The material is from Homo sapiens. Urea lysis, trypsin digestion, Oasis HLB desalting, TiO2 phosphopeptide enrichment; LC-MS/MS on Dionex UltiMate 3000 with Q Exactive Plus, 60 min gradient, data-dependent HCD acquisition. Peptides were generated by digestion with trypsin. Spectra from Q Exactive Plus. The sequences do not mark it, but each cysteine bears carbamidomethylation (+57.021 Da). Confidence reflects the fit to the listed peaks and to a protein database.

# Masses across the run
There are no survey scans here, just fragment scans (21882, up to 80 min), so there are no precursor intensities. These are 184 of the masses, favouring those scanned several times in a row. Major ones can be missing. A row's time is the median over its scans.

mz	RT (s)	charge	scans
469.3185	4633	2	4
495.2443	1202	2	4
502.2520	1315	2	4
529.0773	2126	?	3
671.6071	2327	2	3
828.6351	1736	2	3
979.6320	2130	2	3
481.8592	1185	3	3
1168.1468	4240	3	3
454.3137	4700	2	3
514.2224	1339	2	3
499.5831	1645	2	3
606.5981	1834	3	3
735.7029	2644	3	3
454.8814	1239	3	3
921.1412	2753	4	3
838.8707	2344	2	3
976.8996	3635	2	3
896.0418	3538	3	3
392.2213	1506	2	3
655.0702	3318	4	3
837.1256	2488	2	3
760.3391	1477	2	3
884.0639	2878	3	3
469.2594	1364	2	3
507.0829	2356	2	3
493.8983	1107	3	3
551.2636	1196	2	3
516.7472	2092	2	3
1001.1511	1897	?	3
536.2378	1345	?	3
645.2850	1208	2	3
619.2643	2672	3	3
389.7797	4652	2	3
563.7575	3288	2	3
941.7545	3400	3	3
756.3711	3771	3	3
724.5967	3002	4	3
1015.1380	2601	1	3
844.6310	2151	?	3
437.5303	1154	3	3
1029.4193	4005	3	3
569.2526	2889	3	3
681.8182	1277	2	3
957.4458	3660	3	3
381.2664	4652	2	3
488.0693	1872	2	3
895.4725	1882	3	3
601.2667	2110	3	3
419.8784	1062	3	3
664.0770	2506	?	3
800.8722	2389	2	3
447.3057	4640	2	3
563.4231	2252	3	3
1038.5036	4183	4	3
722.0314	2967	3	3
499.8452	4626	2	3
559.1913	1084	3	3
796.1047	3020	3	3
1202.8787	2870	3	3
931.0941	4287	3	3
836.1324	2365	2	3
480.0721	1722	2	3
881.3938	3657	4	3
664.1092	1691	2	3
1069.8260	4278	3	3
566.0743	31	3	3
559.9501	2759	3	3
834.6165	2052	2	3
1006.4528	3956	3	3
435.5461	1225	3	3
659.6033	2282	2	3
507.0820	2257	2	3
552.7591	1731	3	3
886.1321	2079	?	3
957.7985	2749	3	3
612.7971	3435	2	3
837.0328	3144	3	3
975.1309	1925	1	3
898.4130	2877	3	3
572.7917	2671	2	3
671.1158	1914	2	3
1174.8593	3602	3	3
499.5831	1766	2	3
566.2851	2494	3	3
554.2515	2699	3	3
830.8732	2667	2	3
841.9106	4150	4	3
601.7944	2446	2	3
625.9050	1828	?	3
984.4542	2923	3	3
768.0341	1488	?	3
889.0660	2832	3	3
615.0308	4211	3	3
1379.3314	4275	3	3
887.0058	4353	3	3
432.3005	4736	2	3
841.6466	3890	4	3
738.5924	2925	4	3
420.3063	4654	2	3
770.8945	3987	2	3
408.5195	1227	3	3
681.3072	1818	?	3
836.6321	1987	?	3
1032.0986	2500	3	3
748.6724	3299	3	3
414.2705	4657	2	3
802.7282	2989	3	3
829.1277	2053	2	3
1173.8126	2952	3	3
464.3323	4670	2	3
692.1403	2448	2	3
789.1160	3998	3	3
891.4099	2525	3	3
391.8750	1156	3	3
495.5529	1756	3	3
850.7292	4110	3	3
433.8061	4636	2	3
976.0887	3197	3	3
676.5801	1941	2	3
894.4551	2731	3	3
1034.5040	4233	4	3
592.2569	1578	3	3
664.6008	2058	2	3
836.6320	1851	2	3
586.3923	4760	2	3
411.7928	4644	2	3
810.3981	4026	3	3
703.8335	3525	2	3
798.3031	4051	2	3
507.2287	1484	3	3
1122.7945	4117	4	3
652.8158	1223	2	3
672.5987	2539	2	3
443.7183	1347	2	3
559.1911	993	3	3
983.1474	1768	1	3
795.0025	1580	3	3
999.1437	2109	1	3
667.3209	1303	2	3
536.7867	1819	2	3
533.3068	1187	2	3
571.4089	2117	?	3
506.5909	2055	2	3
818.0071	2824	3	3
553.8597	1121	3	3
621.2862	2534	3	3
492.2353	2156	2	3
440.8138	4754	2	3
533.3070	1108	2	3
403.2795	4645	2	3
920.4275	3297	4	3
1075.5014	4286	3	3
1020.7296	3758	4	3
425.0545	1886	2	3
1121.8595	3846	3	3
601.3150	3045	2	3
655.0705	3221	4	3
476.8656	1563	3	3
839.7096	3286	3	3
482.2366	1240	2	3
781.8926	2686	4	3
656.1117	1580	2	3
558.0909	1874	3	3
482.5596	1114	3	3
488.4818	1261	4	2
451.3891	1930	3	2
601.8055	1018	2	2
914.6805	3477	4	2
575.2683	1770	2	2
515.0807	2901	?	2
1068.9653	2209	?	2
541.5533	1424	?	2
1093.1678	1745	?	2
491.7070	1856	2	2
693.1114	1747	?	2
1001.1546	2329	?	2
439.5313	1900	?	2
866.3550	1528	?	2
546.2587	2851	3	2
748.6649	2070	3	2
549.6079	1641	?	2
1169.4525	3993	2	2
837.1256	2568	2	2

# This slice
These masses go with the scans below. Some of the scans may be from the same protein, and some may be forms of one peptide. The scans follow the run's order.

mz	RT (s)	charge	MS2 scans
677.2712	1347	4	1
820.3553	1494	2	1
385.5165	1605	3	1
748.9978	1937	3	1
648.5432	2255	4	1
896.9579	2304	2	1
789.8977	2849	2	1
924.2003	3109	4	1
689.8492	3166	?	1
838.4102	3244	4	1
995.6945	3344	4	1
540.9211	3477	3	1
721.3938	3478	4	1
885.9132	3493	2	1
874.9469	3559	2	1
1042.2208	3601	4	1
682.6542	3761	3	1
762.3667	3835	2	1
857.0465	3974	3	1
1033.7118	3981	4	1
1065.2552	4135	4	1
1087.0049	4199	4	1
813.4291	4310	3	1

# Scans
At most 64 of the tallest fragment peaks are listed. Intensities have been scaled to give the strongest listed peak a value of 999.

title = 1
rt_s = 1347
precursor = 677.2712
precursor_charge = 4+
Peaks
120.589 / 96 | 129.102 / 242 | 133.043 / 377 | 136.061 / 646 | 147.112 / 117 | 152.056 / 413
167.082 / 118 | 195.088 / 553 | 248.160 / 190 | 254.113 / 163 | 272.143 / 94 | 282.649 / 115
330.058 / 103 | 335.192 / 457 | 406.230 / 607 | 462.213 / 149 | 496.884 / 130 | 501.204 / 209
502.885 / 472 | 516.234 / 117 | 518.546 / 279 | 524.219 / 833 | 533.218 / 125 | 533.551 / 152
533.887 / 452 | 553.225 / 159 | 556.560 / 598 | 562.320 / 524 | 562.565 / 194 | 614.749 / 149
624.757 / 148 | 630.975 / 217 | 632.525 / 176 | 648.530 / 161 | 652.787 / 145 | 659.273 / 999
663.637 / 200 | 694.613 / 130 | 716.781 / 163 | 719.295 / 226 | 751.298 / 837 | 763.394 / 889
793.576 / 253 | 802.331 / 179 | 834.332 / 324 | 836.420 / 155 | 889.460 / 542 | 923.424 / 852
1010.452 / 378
ID: HGPSSSHM[+15.9949]HNTGADS[+79.9663]PSCSNGVASTK (55%); alternatively HGPS[+79.9663]SSHM[+15.9949]HNTGADSPSCSNGVASTK (10%); alternatively HGPSSS[+79.9663]HM[+15.9949]HNTGADSPSCSNGVASTK (10%); alternatively HGPSS[+79.9663]SHM[+15.9949]HNTGADSPSCSNGVASTK (10%)
Too few site-determining ions to place the modification firmly.
What each peak is (top candidate): 659.273 [b13 2+], 763.394 [y8], 923.424 [y9], 751.298 [b15-H3PO4 2+], 406.230 [y4], 195.088 [b2], 562.320 [y6], 335.192 [y3], 1010.452 [y10], 133.043 [Imm-C(cam)], 129.102 [y1-H2O], 248.160 [y2], 716.781 [b14 2+], 614.749 [b12-H2O 2+], 462.213 [y9 2+], 147.112 [y1]

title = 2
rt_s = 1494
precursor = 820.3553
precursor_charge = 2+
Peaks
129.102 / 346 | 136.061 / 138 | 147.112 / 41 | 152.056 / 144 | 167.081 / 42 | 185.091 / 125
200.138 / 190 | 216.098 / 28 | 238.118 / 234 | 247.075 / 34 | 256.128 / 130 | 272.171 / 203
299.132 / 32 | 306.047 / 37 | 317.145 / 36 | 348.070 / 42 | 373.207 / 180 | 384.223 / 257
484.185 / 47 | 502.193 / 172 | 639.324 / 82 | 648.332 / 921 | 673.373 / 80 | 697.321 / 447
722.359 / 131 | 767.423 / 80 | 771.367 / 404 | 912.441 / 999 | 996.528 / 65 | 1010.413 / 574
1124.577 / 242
ID: MDPSAKPSASQS[+79.9663]PEK (60%); alternatively MDPSAKPSAS[+79.9663]QSPEK (20%); alternatively MDPSAKPS[+79.9663]ASQSPEK (10%)
Too few site-determining ions to place the modification firmly.
What each peak is (top candidate): 912.441 [y9-H3PO4], 648.332 [y13-H3PO4 2+], 1010.413 [y9], 697.321 [y13 2+], 771.367 [precursor-H3PO4 2+], 129.102 [y1-H2O], 384.223 [int PSAK], 238.118 [int PSA-H2O], 200.138 [int AK], 373.207 [y3], 502.193 [b5], 256.128 [int PSA], 185.091 [int PS], 484.185 [b5-H2O], 167.081 [int PS-H2O], 147.112 [y1], 247.075 [b2], 216.098 [int SQ]

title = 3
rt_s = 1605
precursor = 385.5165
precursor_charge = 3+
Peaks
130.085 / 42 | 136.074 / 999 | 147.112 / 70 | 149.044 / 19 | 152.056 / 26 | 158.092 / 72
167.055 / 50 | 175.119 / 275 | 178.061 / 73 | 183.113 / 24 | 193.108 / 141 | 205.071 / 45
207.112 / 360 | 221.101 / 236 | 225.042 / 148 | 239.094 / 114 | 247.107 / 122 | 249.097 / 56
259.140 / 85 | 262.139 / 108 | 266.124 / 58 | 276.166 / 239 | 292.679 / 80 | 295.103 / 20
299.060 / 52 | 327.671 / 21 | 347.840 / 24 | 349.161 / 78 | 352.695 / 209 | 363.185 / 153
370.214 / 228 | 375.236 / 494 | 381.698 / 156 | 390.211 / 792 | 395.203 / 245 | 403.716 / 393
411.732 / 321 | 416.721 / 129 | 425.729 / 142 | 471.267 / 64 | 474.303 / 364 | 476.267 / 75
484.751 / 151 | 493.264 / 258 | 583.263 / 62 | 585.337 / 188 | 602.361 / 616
ID: AYT[+79.9663]HQVVTR (99%)
What each peak is: 136.074 [Imm-Y], 602.361 [y5], 375.236 [y3], 474.303 [y4], 207.112 [a2], 411.732 [y7-H3PO4 2+], 175.119 [y1], 493.264 [y8-H3PO4 2+], 276.166 [y2], 370.214 [y6 2+], 585.337 [y5-NH3], 259.140 [y2-NH3], 292.679 [y5-H2O 2+], 158.092 [y1-NH3], 583.263 [b5-H3PO4], 266.124 [int HQ]

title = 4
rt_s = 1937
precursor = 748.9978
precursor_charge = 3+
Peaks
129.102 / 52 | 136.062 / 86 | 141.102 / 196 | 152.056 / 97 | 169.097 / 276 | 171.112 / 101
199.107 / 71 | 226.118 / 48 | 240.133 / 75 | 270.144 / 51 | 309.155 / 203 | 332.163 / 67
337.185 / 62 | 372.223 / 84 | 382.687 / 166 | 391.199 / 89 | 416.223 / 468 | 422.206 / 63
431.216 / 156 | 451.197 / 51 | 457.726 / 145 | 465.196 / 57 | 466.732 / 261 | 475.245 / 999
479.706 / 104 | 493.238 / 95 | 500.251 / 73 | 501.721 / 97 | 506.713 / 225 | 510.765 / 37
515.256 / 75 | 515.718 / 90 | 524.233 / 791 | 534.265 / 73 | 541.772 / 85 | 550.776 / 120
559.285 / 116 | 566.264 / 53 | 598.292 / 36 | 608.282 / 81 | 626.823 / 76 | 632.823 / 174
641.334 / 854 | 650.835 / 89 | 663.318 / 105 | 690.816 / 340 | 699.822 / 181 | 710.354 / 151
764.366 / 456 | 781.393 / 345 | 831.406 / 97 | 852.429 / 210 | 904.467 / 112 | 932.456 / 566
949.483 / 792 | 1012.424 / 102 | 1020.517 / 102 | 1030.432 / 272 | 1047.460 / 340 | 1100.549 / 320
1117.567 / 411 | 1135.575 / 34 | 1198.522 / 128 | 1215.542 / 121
ID: TPADRGPS[+79.9663]PAPAPAAS[+79.9663]PQPGSR (98%)
What each peak is: 475.245 [y10-H3PO4 2+], 641.334 [y6], 949.483 [y10-H3PO4], 524.233 [y10 2+], 932.456 [b10-H3PO4], 416.223 [y4], 764.366 [b8-H3PO4], 1117.567 [y12-H3PO4], 781.393 [y8-H3PO4], 1047.460 [y10], 1100.549 [b12-H3PO4], 169.097 [int PA], 1030.432 [b10], 466.732 [b10-H3PO4 2+], 506.713 [b10-H2O 2+], 852.429 [y9-H3PO4], 141.102 [int PA-CO], 382.687 [b8-H3PO4 2+], 431.216 [b9-H3PO4 2+], 710.354 [y7-H3PO4], 1198.522 [b12], 1215.542 [y12], 550.776 [b12-H3PO4 2+], 559.285 [y12-H3PO4 2+], 1012.424 [b10-H2O], 1020.517 [y11-H3PO4], 171.112 [a2], 515.718 [b10 2+], 391.199 [y8-H3PO4 2+], 608.282 [y12 2+], 515.256 [b11-H3PO4 2+], 240.133 [int APA], 199.107 [b2], 337.185 [int PAPA], 270.144 [b3], 226.118 [int PQ], 510.765 [y11-H3PO4 2+], 598.292 [b6]

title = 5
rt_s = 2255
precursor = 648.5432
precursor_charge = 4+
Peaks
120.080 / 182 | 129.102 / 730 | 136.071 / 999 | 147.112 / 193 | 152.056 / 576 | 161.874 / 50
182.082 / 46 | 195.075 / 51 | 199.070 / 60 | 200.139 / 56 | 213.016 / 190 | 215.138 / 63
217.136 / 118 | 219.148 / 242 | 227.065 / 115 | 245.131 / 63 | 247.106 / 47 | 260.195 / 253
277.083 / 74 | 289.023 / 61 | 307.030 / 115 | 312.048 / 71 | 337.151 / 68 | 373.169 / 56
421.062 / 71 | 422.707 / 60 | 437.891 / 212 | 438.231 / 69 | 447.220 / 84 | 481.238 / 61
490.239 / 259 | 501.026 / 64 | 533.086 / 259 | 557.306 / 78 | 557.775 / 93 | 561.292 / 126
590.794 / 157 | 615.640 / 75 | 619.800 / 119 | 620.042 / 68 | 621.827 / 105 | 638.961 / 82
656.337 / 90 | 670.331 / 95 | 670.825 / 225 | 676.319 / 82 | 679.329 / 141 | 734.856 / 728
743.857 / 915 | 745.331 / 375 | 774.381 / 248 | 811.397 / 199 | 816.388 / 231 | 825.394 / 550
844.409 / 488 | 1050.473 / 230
ID: EDKPKPVRDEYEYVS[+79.9663]DDGELK (90%)
What each peak is: 743.857 [b12 2+], 129.102 [y1-H2O], 734.856 [b12-H2O 2+], 825.394 [b13 2+], 844.409 [y8-H3PO4], 745.331 [y7-H3PO4], 260.195 [y2], 816.388 [b13-H2O 2+], 670.825 [b11-NH3 2+], 147.112 [y1], 679.329 [b11 2+], 561.292 [y5], 227.065 [b2-H2O], 670.331 [b11-H2O 2+], 676.319 [y6], 422.707 [y8-H3PO4 2+], 373.169 [b3]

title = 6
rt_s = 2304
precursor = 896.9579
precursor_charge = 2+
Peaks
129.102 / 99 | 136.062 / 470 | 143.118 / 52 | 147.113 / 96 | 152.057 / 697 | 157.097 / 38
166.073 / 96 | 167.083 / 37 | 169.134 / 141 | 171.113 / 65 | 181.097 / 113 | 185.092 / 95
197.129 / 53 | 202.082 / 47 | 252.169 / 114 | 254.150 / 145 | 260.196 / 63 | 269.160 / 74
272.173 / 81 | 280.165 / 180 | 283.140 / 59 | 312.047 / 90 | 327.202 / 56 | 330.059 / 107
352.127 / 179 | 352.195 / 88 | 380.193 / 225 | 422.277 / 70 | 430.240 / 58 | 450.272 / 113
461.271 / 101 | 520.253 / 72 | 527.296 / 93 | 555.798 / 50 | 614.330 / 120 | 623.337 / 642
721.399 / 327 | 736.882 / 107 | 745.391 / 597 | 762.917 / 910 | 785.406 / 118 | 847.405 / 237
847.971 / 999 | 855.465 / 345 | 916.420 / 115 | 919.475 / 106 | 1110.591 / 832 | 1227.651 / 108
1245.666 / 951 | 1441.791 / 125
ID: AVT[+79.9663]PVPTKTEEVSNLK (90%)
What each peak is: 847.971 [precursor-H3PO4 2+], 1245.666 [y11], 762.917 [y14-H3PO4 2+], 623.337 [y11 2+], 721.399 [y13 2+], 352.127 [b3], 254.150 [b3-H3PO4], 169.134 [int PV-CO], 1441.791 [y13], 614.330 [y11-H2O 2+], 450.272 [b5-H3PO4], 1227.651 [y11-H2O], 919.475 [y8], 461.271 [y4], 129.102 [y1-H2O], 147.113 [y1], 171.113 [b2], 260.196 [y2], 327.202 [int PTK], 197.129 [int PV], 143.118 [a2], 202.082 [int SN]

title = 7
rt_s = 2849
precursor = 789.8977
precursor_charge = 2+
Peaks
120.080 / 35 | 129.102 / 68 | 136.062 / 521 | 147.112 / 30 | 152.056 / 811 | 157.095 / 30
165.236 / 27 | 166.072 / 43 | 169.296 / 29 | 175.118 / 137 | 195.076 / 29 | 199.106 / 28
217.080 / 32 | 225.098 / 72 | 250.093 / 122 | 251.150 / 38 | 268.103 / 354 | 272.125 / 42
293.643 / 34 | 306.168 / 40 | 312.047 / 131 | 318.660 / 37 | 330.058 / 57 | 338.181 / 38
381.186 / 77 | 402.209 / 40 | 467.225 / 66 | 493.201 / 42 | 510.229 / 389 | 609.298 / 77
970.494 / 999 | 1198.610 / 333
ID: [+43.0058]-SHLEVPLEENVNR (35%)
What each peak is: 970.494 [y8], 510.229 [b4], 268.103 [b2], 1198.610 [y10], 175.118 [y1], 250.093 [b2-H2O], 381.186 [b3], 609.298 [b5], 251.150 [int HL]

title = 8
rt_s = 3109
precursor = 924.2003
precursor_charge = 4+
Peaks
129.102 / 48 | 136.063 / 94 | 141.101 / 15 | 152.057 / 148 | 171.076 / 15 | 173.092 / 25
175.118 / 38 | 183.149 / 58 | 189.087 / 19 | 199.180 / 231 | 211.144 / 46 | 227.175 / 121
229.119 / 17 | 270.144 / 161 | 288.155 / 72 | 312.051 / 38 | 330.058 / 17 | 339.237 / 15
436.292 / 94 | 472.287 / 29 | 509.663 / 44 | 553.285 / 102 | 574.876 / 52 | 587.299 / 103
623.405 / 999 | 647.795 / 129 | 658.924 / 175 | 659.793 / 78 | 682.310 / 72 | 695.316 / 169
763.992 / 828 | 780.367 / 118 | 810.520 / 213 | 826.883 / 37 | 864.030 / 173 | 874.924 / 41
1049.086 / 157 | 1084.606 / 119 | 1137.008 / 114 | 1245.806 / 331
ID: ILSS[+79.9663]MGNDDKSSIAGS[+79.9663]EDAEPLAPPIKPIKPVTR (25%); alternatively ILS[+79.9663]SMGNDDKSSIAGS[+79.9663]EDAEPLAPPIKPIKPVTR (20%); alternatively ILSSMGNDDKS[+79.9663]SIAGS[+79.9663]EDAEPLAPPIKPIKPVTR (20%); alternatively ILSSMGNDDKSS[+79.9663]IAGS[+79.9663]EDAEPLAPPIKPIKPVTR (20%)
Too few site-determining ions to place the modification firmly.
What each peak is (top candidate): 623.405 [y11 2+], 763.992 [y14 2+], 1245.806 [y11], 199.180 [a2], 810.520 [y7], 658.924 [y12 2+], 864.030 [y16 2+], 270.144 [int SSI-H2O], 1049.086 [y20-H3PO4 2+], 227.175 [b2], 1084.606 [y21-H3PO4 2+], 436.292 [int PPIK], 288.155 [int SSI], 183.149 [int PL-CO], 574.876 [y10 2+], 211.144 [int PL], 509.663 [y14 3+], 175.118 [y1], 472.287 [y4], 339.237 [int PIK]

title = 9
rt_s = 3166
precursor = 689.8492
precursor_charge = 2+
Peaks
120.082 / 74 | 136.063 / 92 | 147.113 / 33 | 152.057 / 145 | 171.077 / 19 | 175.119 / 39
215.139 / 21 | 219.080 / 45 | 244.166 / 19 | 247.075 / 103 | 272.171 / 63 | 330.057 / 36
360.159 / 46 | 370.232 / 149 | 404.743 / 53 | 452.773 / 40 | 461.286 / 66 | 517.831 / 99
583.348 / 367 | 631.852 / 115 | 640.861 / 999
ID: DMLLS[+79.9663]PTLRPR (98%)
What each peak is: 640.861 [precursor-H3PO4 2+], 583.348 [y10-H3PO4 2+], 370.232 [y6 2+], 247.075 [b2], 517.831 [y9-H3PO4 2+], 461.286 [y8-H3PO4 2+], 272.171 [y2], 404.743 [y7-H3PO4 2+], 360.159 [b3], 219.080 [a2], 175.119 [y1], 215.139 [int TL]

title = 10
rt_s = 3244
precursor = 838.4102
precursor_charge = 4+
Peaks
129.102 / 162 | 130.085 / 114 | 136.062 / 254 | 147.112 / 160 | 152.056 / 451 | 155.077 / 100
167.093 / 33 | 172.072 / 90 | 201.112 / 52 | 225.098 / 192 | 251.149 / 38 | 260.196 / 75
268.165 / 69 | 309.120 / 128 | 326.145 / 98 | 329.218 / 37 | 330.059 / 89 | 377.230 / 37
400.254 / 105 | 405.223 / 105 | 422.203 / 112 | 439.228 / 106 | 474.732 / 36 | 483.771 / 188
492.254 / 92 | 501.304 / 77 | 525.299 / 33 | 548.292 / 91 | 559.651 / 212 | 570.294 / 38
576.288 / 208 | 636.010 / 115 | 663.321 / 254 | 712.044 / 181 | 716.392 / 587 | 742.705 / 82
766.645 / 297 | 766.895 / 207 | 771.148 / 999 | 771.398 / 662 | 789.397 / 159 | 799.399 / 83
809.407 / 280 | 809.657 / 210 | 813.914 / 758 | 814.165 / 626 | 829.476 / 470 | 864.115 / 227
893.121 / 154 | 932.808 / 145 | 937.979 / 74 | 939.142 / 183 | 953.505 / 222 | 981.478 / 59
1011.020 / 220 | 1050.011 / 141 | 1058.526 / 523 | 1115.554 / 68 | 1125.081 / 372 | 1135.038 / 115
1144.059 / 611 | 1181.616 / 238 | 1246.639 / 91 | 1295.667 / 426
ID: GNPGLHSPMLDLDNDTRPSVLGHLSQTAS[+79.9663]LK (85%); alternatively GNPGLHSPMLDLDNDTRPSVLGHLSQT[+79.9663]ASLK (10%)
Too few site-determining ions to place the modification firmly.
What each peak is (top candidate): 813.914 [precursor-H3PO4 4+], 814.165 [precursor-H3PO4 4+ M+1], 1144.059 [b22 2+], 716.392 [y7-H3PO4], 829.476 [y8-H3PO4], 1295.667 [y24-H3PO4 2+], 1125.081 [y21-H3PO4 2+], 663.321 [b7], 1181.616 [y22-H3PO4 2+], 953.505 [y18-H3PO4 2+], 1011.020 [y19-H3PO4 2+], 576.288 [b6], 225.098 [int HS], 483.771 [y9-H3PO4 2+], 129.102 [y1-H2O], 147.112 [y1], 1050.011 [b20-H2O 2+], 309.120 [b4-NH3], 1135.038 [b22-H2O 2+], 130.085 [y1-NH3], 422.203 [b5-NH3], 439.228 [b5], 400.254 [y4-H3PO4], 405.223 [int PGLH], 326.145 [b4], 492.254 [int PGLHS], 548.292 [a6], 172.072 [b2], 501.304 [y5-H3PO4], 260.196 [y2], 268.165 [int PGL], 1115.554 [b21 2+], 251.149 [int LH], 570.294 [int PMLDL], 329.218 [y3-H3PO4]

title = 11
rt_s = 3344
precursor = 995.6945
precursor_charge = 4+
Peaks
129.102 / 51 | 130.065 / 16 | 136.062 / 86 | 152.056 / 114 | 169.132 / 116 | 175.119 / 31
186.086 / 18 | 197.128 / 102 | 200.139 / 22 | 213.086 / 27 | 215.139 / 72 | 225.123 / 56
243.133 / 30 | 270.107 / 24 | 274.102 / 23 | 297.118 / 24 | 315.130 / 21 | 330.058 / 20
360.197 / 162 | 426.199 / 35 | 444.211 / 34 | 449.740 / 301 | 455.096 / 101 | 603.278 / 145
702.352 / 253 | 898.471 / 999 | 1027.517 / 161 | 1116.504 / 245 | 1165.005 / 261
ID: ELEGQEPEPRPTEEEPGS[+79.9663]PWSGPDELEPVVQDGQR (40%); alternatively ELEGQEPEPRPTEEEPGSPWS[+79.9663]GPDELEPVVQDGQR (10%); alternatively ELEGQEPEPRPT[+79.9663]EEEPGSPWSGPDELEPVVQDGQR (5%)
Too few site-determining ions to place the modification firmly.
What each peak is (top candidate): 898.471 [y8], 449.740 [y8 2+], 702.352 [y6], 360.197 [y3], 1027.517 [y9], 603.278 [y5], 169.132 [int PV-CO], 197.128 [int PV], 215.139 [a2], 225.123 [b2-H2O], 175.119 [y1], 243.133 [b2], 213.086 [int PD], 270.107 [int GPD], 297.118 [int EGQ-H2O], 315.130 [int EGQ], 186.086 [int GQ]

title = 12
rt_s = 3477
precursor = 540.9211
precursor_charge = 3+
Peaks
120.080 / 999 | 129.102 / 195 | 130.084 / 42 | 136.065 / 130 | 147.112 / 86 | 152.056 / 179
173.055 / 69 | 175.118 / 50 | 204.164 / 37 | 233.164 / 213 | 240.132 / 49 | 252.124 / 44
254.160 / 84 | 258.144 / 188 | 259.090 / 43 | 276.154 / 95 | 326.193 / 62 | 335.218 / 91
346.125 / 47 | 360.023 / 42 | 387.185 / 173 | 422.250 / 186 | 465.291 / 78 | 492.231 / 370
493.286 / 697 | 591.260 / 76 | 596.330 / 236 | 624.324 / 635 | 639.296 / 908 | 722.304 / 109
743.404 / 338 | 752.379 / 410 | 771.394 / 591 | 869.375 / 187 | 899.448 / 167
ID: RPVS[+79.9663]AMFIFSEEK (99%)
What each peak is: 120.080 [Imm-F], 639.296 [y5], 493.286 [b5-H3PO4], 624.324 [b6-H3PO4], 771.394 [b7-H3PO4], 752.379 [y6], 492.231 [y4], 129.102 [y1-H2O], 258.144 [y2-H2O], 869.375 [b7], 422.250 [b4-H3PO4], 387.185 [y3-H2O], 899.448 [y7], 722.304 [b6], 276.154 [y2], 335.218 [b3-H2O], 147.112 [y1], 254.160 [b2], 591.260 [b5], 346.125 [int SEE], 259.090 [int EE], 130.084 [y1-NH3]

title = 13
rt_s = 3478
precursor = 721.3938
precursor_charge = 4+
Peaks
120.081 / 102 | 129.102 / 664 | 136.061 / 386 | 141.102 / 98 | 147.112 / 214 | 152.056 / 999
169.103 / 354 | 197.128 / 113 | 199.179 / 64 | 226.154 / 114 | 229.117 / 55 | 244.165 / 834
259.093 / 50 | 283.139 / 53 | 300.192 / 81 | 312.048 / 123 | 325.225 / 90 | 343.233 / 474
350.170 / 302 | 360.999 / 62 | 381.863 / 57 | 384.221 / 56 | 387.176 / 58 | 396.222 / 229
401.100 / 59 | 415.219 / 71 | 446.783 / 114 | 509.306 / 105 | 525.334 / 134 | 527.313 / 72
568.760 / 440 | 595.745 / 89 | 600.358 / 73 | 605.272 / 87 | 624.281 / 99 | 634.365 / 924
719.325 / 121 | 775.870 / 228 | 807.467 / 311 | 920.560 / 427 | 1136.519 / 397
ID: VTKPVPAGGLLSVLLTAEPHST[+79.9663]PGHPVK (65%); alternatively VTKPVPAGGLLSVLLTAEPHS[+79.9663]TPGHPVK (25%)
Too few site-determining ions to place the modification firmly.
What each peak is (top candidate): 634.365 [y6], 129.102 [y1-H2O], 343.233 [y3], 568.760 [y10 2+], 920.560 [b10], 1136.519 [y10], 807.467 [b9], 396.222 [int PAGGL], 775.870 [y14 2+], 147.112 [y1], 525.334 [b5], 719.325 [y13 2+], 226.154 [int KP], 197.128 [int PV], 509.306 [int PAGGLL], 624.281 [y11-H2O 2+], 300.192 [int LSV], 415.219 [int LTAE], 283.139 [int PAGG]

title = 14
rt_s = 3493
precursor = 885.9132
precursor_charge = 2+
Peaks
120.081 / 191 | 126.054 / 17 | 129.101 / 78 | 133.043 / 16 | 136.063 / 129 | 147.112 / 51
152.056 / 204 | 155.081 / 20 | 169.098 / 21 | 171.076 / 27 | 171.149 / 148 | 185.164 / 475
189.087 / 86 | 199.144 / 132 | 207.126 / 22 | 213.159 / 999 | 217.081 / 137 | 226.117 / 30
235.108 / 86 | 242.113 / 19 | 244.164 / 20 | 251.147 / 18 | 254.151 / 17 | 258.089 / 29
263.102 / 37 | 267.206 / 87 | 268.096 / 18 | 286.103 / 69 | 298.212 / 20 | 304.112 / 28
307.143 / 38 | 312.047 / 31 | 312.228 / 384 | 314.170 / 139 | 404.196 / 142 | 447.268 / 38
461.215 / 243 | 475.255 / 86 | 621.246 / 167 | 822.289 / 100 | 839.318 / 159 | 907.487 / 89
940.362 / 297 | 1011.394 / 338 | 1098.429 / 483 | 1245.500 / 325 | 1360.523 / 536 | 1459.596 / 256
ID: unidentified

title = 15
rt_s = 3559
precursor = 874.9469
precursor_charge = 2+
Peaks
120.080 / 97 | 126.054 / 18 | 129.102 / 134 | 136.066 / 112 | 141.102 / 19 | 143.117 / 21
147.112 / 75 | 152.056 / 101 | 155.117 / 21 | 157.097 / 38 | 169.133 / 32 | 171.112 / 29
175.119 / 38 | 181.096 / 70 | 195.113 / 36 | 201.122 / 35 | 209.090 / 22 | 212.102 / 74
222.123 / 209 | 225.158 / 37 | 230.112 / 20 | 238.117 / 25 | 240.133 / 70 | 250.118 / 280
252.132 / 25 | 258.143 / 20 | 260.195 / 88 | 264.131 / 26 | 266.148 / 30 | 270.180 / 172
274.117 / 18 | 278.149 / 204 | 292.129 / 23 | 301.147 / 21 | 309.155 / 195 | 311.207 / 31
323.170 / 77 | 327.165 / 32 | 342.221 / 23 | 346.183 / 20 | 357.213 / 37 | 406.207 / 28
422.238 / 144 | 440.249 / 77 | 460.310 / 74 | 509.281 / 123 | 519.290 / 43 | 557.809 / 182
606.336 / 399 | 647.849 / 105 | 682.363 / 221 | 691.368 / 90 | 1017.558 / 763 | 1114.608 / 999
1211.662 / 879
ID: VGLST[+79.9663]PPPPAYESIIK (98%)
What each peak is: 1114.608 [y10], 1211.662 [y11], 1017.558 [y9], 606.336 [y11 2+], 557.809 [y10 2+], 270.180 [b3], 129.102 [a2], 509.281 [y9 2+], 647.849 [y12-H3PO4 2+], 691.368 [y13-H3PO4 2+], 260.195 [y2], 440.249 [b5-H3PO4], 147.112 [y1], 460.310 [y4], 240.133 [int GLS-H2O], 157.097 [b2], 357.213 [b4], 195.113 [int PP], 201.122 [int LS], 266.148 [int PPA], 171.112 [int GL], 143.117 [int GL-CO], 258.143 [int GLS]

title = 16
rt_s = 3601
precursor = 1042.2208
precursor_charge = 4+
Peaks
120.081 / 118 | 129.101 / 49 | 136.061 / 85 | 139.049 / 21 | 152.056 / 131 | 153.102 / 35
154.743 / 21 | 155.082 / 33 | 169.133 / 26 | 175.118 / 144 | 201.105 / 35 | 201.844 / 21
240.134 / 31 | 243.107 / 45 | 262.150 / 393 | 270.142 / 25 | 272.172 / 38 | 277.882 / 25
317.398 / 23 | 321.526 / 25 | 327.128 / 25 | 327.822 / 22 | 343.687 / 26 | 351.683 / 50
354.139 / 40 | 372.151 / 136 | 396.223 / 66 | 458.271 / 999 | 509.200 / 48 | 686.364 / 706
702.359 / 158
ID: QNEPGLQTEDVQKPPLQM[+15.9949]DNSVFLDDDS[+79.9663]NQPMPVSR isolated at M+1 (25%); alternatively QNEPGLQTEDVQKPPLQM[+15.9949]DNS[+79.9663]VFLDDDSNQPMPVSR isolated at M+1 (20%); alternatively QNEPGLQT[+79.9663]EDVQKPPLQM[+15.9949]DNSVFLDDDSNQPMPVSR isolated at M+1 (10%)
Too few site-determining ions to place the modification firmly.
What each peak is (top candidate): 458.271 [y4], 686.364 [y6], 262.150 [y2], 175.118 [y1], 372.151 [b3], 120.081 [Imm-F], 396.223 [int PGLQ], 509.200 [b5-NH3], 243.107 [b2], 354.139 [b3-H2O], 155.082 [int PG], 343.687 [y6 2+]

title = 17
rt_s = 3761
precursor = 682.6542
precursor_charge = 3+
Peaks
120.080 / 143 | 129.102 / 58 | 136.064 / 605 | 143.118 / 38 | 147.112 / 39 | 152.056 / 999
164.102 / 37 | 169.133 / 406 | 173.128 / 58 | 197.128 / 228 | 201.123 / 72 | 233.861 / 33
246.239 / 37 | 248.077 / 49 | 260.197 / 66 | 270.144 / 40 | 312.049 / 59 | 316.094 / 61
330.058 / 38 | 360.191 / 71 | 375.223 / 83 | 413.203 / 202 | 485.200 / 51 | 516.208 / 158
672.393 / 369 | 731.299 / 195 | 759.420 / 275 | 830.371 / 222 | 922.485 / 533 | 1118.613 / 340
ID: SLS[+79.9663]MDSQVPVYSPSIDLK (80%); alternatively SLSMDS[+79.9663]QVPVYSPSIDLK (10%); alternatively S[+79.9663]LSMDSQVPVYSPSIDLK (10%)
Too few site-determining ions to place the modification firmly.
What each peak is (top candidate): 922.485 [y8], 169.133 [int VP-CO], 672.393 [y6], 1118.613 [y10], 759.420 [y7], 197.128 [int VP], 830.371 [b8-H3PO4], 413.203 [int PSID], 731.299 [b7-H3PO4], 516.208 [b5-H3PO4], 375.223 [y3], 201.123 [b2], 360.191 [int PVY], 260.197 [y2], 173.128 [a2], 129.102 [y1-H2O], 270.144 [b3-H3PO4], 147.112 [y1]

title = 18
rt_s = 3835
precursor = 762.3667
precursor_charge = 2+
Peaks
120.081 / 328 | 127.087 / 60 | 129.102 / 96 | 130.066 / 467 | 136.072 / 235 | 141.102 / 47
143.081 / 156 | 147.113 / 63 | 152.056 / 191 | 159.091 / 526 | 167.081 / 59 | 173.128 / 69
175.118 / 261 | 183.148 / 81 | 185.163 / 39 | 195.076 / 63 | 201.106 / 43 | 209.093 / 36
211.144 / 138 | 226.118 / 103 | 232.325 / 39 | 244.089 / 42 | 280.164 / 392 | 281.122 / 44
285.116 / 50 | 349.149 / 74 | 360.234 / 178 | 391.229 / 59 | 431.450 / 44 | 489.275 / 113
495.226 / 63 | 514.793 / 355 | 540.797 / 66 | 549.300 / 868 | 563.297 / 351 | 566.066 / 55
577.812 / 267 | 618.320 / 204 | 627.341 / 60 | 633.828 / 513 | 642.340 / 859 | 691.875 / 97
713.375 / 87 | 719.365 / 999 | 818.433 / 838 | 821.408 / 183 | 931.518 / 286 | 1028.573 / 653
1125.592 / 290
ID: not identified

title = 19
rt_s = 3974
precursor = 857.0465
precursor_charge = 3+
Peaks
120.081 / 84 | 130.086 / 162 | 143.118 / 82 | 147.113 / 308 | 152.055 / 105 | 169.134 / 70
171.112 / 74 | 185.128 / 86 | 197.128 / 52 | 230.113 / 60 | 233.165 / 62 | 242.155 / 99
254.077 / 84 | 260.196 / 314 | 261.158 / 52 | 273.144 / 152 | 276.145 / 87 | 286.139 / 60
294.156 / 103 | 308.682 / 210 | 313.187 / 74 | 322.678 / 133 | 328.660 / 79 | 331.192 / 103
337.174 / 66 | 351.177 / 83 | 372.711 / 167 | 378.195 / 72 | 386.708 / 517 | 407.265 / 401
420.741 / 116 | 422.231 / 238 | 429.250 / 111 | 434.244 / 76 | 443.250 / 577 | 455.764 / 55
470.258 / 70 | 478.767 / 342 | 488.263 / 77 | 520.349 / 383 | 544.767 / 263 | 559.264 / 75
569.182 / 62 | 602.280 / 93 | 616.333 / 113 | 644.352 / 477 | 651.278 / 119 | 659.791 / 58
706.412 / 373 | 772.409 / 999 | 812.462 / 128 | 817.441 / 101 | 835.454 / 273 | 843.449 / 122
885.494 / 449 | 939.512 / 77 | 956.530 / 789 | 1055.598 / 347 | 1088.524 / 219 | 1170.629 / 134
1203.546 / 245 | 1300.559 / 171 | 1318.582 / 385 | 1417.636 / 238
ID: LNTMS[+79.9663]KFTFTDCT[+79.9663]RFDALIK (40%); alternatively LNT[+79.9663]MSKFTFTDCT[+79.9663]RFDALIK (25%); alternatively LNTMSKFTFT[+79.9663]DCT[+79.9663]RFDALIK (15%); alternatively LNTMSKFT[+79.9663]FTDCT[+79.9663]RFDALIK (10%)
Too few site-determining ions to place the modification firmly.
What each peak is (top candidate): 1318.582 [y10], 706.412 [y6], 260.196 [y2], 147.113 [y1], 1203.546 [y9], 130.086 [y1-NH3], 651.278 [y10-NH3 2+], 602.280 [y9 2+], 120.081 [Imm-F], 659.791 [y10 2+]

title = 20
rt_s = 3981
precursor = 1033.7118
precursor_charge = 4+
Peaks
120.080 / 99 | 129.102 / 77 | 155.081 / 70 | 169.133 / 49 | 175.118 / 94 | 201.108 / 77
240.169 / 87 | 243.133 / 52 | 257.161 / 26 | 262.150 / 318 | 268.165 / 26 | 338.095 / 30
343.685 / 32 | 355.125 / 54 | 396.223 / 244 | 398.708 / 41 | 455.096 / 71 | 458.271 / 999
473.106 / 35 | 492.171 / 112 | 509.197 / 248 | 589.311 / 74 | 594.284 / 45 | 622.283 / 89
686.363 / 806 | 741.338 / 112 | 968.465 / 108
ID: [-17.0265]-QNEPGLQTEDVQKPPLQMDNSVFLDDDS[+79.9663]NQPMPVSR (25%); alternatively [-17.0265]-QNEPGLQTEDVQKPPLQMDNS[+79.9663]VFLDDDSNQPMPVSR (20%); alternatively [-17.0265]-QNEPGLQT[+79.9663]EDVQKPPLQMDNSVFLDDDSNQPMPVSR (10%)
Too few site-determining ions to place the modification firmly.
What each peak is (top candidate): 458.271 [y4], 686.363 [y6], 262.150 [y2], 509.197 [b5], 396.223 [int PGLQ], 492.171 [b5-NH3], 120.080 [Imm-F], 175.118 [y1], 622.283 [b6], 589.311 [y5], 155.081 [int PG], 355.125 [b3], 594.284 [a6], 398.708 [y7-H2O 2+], 343.685 [y6 2+], 338.095 [b3-NH3], 257.161 [int QK], 268.165 [int PGL]

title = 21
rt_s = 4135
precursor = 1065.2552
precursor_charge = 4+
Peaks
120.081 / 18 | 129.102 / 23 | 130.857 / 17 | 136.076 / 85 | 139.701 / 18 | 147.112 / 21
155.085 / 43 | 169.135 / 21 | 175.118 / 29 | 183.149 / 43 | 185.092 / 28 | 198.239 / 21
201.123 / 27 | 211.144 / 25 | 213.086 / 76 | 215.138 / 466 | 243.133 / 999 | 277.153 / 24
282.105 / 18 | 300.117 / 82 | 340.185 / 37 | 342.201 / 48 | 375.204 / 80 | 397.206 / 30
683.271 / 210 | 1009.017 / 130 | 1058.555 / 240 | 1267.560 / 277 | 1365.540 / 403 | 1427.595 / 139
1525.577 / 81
ID: LEVPDSIESLQIHLASTQGPIEVYLCPEETETHS[+79.9663]PMK (45%); alternatively LEVPDSIESLQIHLASTQGPIEVYLCPEETET[+79.9663]HSPMK (5%); alternatively LEVPDSIESLQIHLASTQGPIEVYLCPEET[+79.9663]ETHSPMK (5%)
Too few site-determining ions to place the modification firmly.
What each peak is (top candidate): 243.133 [b2], 215.138 [a2], 1365.540 [y11], 1267.560 [y11-H3PO4], 1058.555 [b20 2+], 683.271 [y11 2+], 1427.595 [y12-H3PO4], 136.076 [Imm-Y], 300.117 [int PDS], 1525.577 [y12], 375.204 [y3], 213.086 [int PD], 342.201 [b3], 183.149 [int PI-CO], 340.185 [int PIE], 397.206 [int GPIE], 185.092 [int PD-CO], 201.123 [int SI], 211.144 [int PI], 277.153 [int YL], 129.102 [y1-H2O], 147.112 [y1]

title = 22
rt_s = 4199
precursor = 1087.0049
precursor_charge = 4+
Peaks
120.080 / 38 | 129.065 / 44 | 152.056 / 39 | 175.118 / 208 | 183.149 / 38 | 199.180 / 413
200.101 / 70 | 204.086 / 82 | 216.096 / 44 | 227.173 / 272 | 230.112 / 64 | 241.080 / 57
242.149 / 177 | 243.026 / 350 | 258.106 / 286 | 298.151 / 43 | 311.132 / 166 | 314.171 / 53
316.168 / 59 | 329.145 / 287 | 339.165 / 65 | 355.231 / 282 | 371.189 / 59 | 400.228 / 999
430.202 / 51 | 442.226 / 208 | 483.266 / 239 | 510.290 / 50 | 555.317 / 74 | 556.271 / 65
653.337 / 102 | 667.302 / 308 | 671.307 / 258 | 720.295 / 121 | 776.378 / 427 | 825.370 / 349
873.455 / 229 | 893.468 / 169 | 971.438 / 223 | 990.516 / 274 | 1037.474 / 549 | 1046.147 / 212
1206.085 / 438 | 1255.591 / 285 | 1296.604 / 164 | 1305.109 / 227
ID: ILQEAQNLMALTNVDT[+79.9663]PLKGGLNT[+79.9663]PLHESDFSGVT[+79.9663]PQR (55%); alternatively ILQEAQNLMALT[+79.9663]NVDTPLKGGLNT[+79.9663]PLHESDFSGVT[+79.9663]PQR (20%); alternatively ILQEAQNLMALT[+79.9663]NVDT[+79.9663]PLKGGLNTPLHESDFSGVT[+79.9663]PQR (10%)
Too few site-determining ions to place the modification firmly.
What each peak is (top candidate): 400.228 [y3], 1037.474 [y19-H3PO4 2+], 776.378 [y14-H3PO4 2+], 199.180 [a2], 825.370 [y14 2+], 329.145 [int QEA], 258.106 [int QE], 1255.591 [y22 2+], 355.231 [b3], 227.173 [b2], 671.307 [y12-H3PO4 2+], 483.266 [y4-H3PO4], 873.455 [y8-H3PO4], 971.438 [y8], 442.226 [int LQEA], 175.118 [y1], 242.149 [int LQ], 893.468 [b8-NH3], 311.132 [int QEA-H2O], 720.295 [y12 2+], 555.317 [b5], 200.101 [int AQ], 230.112 [int QE-CO], 316.168 [int LMA], 371.189 [int LQE], 216.096 [int TN], 120.080 [Imm-F]

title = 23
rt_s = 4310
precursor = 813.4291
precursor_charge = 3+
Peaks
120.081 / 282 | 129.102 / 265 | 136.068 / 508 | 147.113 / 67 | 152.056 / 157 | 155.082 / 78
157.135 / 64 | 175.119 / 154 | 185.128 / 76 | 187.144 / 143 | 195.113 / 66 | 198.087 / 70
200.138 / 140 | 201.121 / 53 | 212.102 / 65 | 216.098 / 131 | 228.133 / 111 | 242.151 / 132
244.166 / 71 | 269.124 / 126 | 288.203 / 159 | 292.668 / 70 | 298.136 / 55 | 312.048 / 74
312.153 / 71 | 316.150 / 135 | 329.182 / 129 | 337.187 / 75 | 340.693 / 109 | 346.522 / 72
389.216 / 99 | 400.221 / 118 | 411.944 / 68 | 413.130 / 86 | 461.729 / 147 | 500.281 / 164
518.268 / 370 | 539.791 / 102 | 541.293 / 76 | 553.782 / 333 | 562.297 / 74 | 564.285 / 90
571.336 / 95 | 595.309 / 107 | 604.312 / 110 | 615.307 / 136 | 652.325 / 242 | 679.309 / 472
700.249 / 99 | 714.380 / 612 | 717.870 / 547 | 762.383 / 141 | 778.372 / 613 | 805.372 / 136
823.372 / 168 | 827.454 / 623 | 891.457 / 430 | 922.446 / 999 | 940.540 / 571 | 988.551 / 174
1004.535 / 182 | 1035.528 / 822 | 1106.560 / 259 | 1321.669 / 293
ID: [-17.0265]-QLLHSCTVIATNILLVDEIM[+15.9949]R (99%)
What each peak is: 922.446 [b8], 1035.528 [b9], 778.372 [y6], 714.380 [y6-CH4SO], 940.540 [y8-CH4SO], 717.870 [b13 2+], 679.309 [y5], 891.457 [y7], 518.268 [b9 2+], 553.782 [b10 2+], 1321.669 [b12], 1106.560 [b10], 652.325 [b12-H2O 2+], 1004.535 [y8], 823.372 [b7], 500.281 [y4-CH4SO], 175.119 [y1], 461.729 [b8 2+], 200.138 [int NI-CO], 615.307 [y5-CH4SO], 805.372 [b7-H2O], 216.098 [int TN], 329.182 [int TNI], 400.221 [int IATN], 228.133 [int NI], 604.312 [b11 2+], 595.309 [b11-H2O 2+], 564.285 [y4], 185.128 [int IA], 562.297 [b5], 198.087 [int TN-H2O]

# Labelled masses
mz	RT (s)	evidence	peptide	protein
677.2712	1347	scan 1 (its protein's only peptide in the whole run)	HGPSSSHM[+15.9949]HNTGADS[+79.9663]PSCSNGVASTK (site uncertain)	RANBP10 (rests on one peptide)
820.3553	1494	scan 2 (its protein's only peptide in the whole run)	MDPSAKPSASQS[+79.9663]PEK (site uncertain)	SOX11 (rests on one peptide)
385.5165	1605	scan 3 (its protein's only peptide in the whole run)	AYT[+79.9663]HQVVTR	CDK7 (rests on one peptide)
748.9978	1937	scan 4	TPADRGPS[+79.9663]PAPAPAAS[+79.9663]PQPGSR	ZFPM1
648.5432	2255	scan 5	EDKPKPVRDEYEYVS[+79.9663]DDGELK	PHF2
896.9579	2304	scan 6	AVT[+79.9663]PVPTKTEEVSNLK	LARP1
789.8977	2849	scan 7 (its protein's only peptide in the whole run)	[+43.0058]-SHLEVPLEENVNR (only a guess)	CCDC124, if the peptide is right (rests on one peptide)
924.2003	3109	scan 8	ILSS[+79.9663]MGNDDKSSIAGS[+79.9663]EDAEPLAPPIKPIKPVTR (site uncertain)	KMT2A
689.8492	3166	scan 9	DMLLS[+79.9663]PTLRPR	MYO18B
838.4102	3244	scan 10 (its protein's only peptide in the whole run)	GNPGLHSPMLDLDNDTRPSVLGHLSQTAS[+79.9663]LK (site uncertain)	EXOC2 (rests on one peptide)
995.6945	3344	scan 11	ELEGQEPEPRPTEEEPGS[+79.9663]PWSGPDELEPVVQDGQR (only a guess)	ZFPM1, if the peptide is right
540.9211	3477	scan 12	RPVS[+79.9663]AMFIFSEEK	UBTF
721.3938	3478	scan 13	VTKPVPAGGLLSVLLTAEPHST[+79.9663]PGHPVK (site uncertain)	ZFPM1
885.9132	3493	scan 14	unknown	-
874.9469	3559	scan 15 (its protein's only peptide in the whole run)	VGLST[+79.9663]PPPPAYESIIK	MYCT1 (rests on one peptide)
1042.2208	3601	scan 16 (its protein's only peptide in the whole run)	QNEPGLQTEDVQKPPLQM[+15.9949]DNSVFLDDDS[+79.9663]NQPMPVSR isolated at M+1 (only a guess)	C1orf174, if the peptide is right (rests on one peptide)
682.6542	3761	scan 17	SLS[+79.9663]MDSQVPVYSPSIDLK (site uncertain)	ZBTB21
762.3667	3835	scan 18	unknown	-
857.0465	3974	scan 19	LNTMS[+79.9663]KFTFTDCT[+79.9663]RFDALIK (site uncertain)	DYNC2H1
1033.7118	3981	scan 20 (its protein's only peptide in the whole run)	[-17.0265]-QNEPGLQTEDVQKPPLQMDNSVFLDDDS[+79.9663]NQPMPVSR (only a guess)	C1orf174, if the peptide is right (rests on one peptide)
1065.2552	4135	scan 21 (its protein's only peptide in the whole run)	LEVPDSIESLQIHLASTQGPIEVYLCPEETETHS[+79.9663]PMK (only a guess)	E2F3, if the peptide is right (rests on one peptide)
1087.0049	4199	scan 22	ILQEAQNLMALTNVDT[+79.9663]PLKGGLNT[+79.9663]PLHESDFSGVT[+79.9663]PQR (site uncertain)	CDC5L
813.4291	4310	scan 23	[-17.0265]-QLLHSCTVIATNILLVDEIM[+15.9949]R	CCT6A (or a close relative)

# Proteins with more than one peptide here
- Scans 4 and 13: 2 peptides of Zinc finger protein ZFPM1 (ZFPM1, Q8IX07). These scans cover residues 176-203 and 894-915 of its 1006 residues. Scan 11 may belong here too.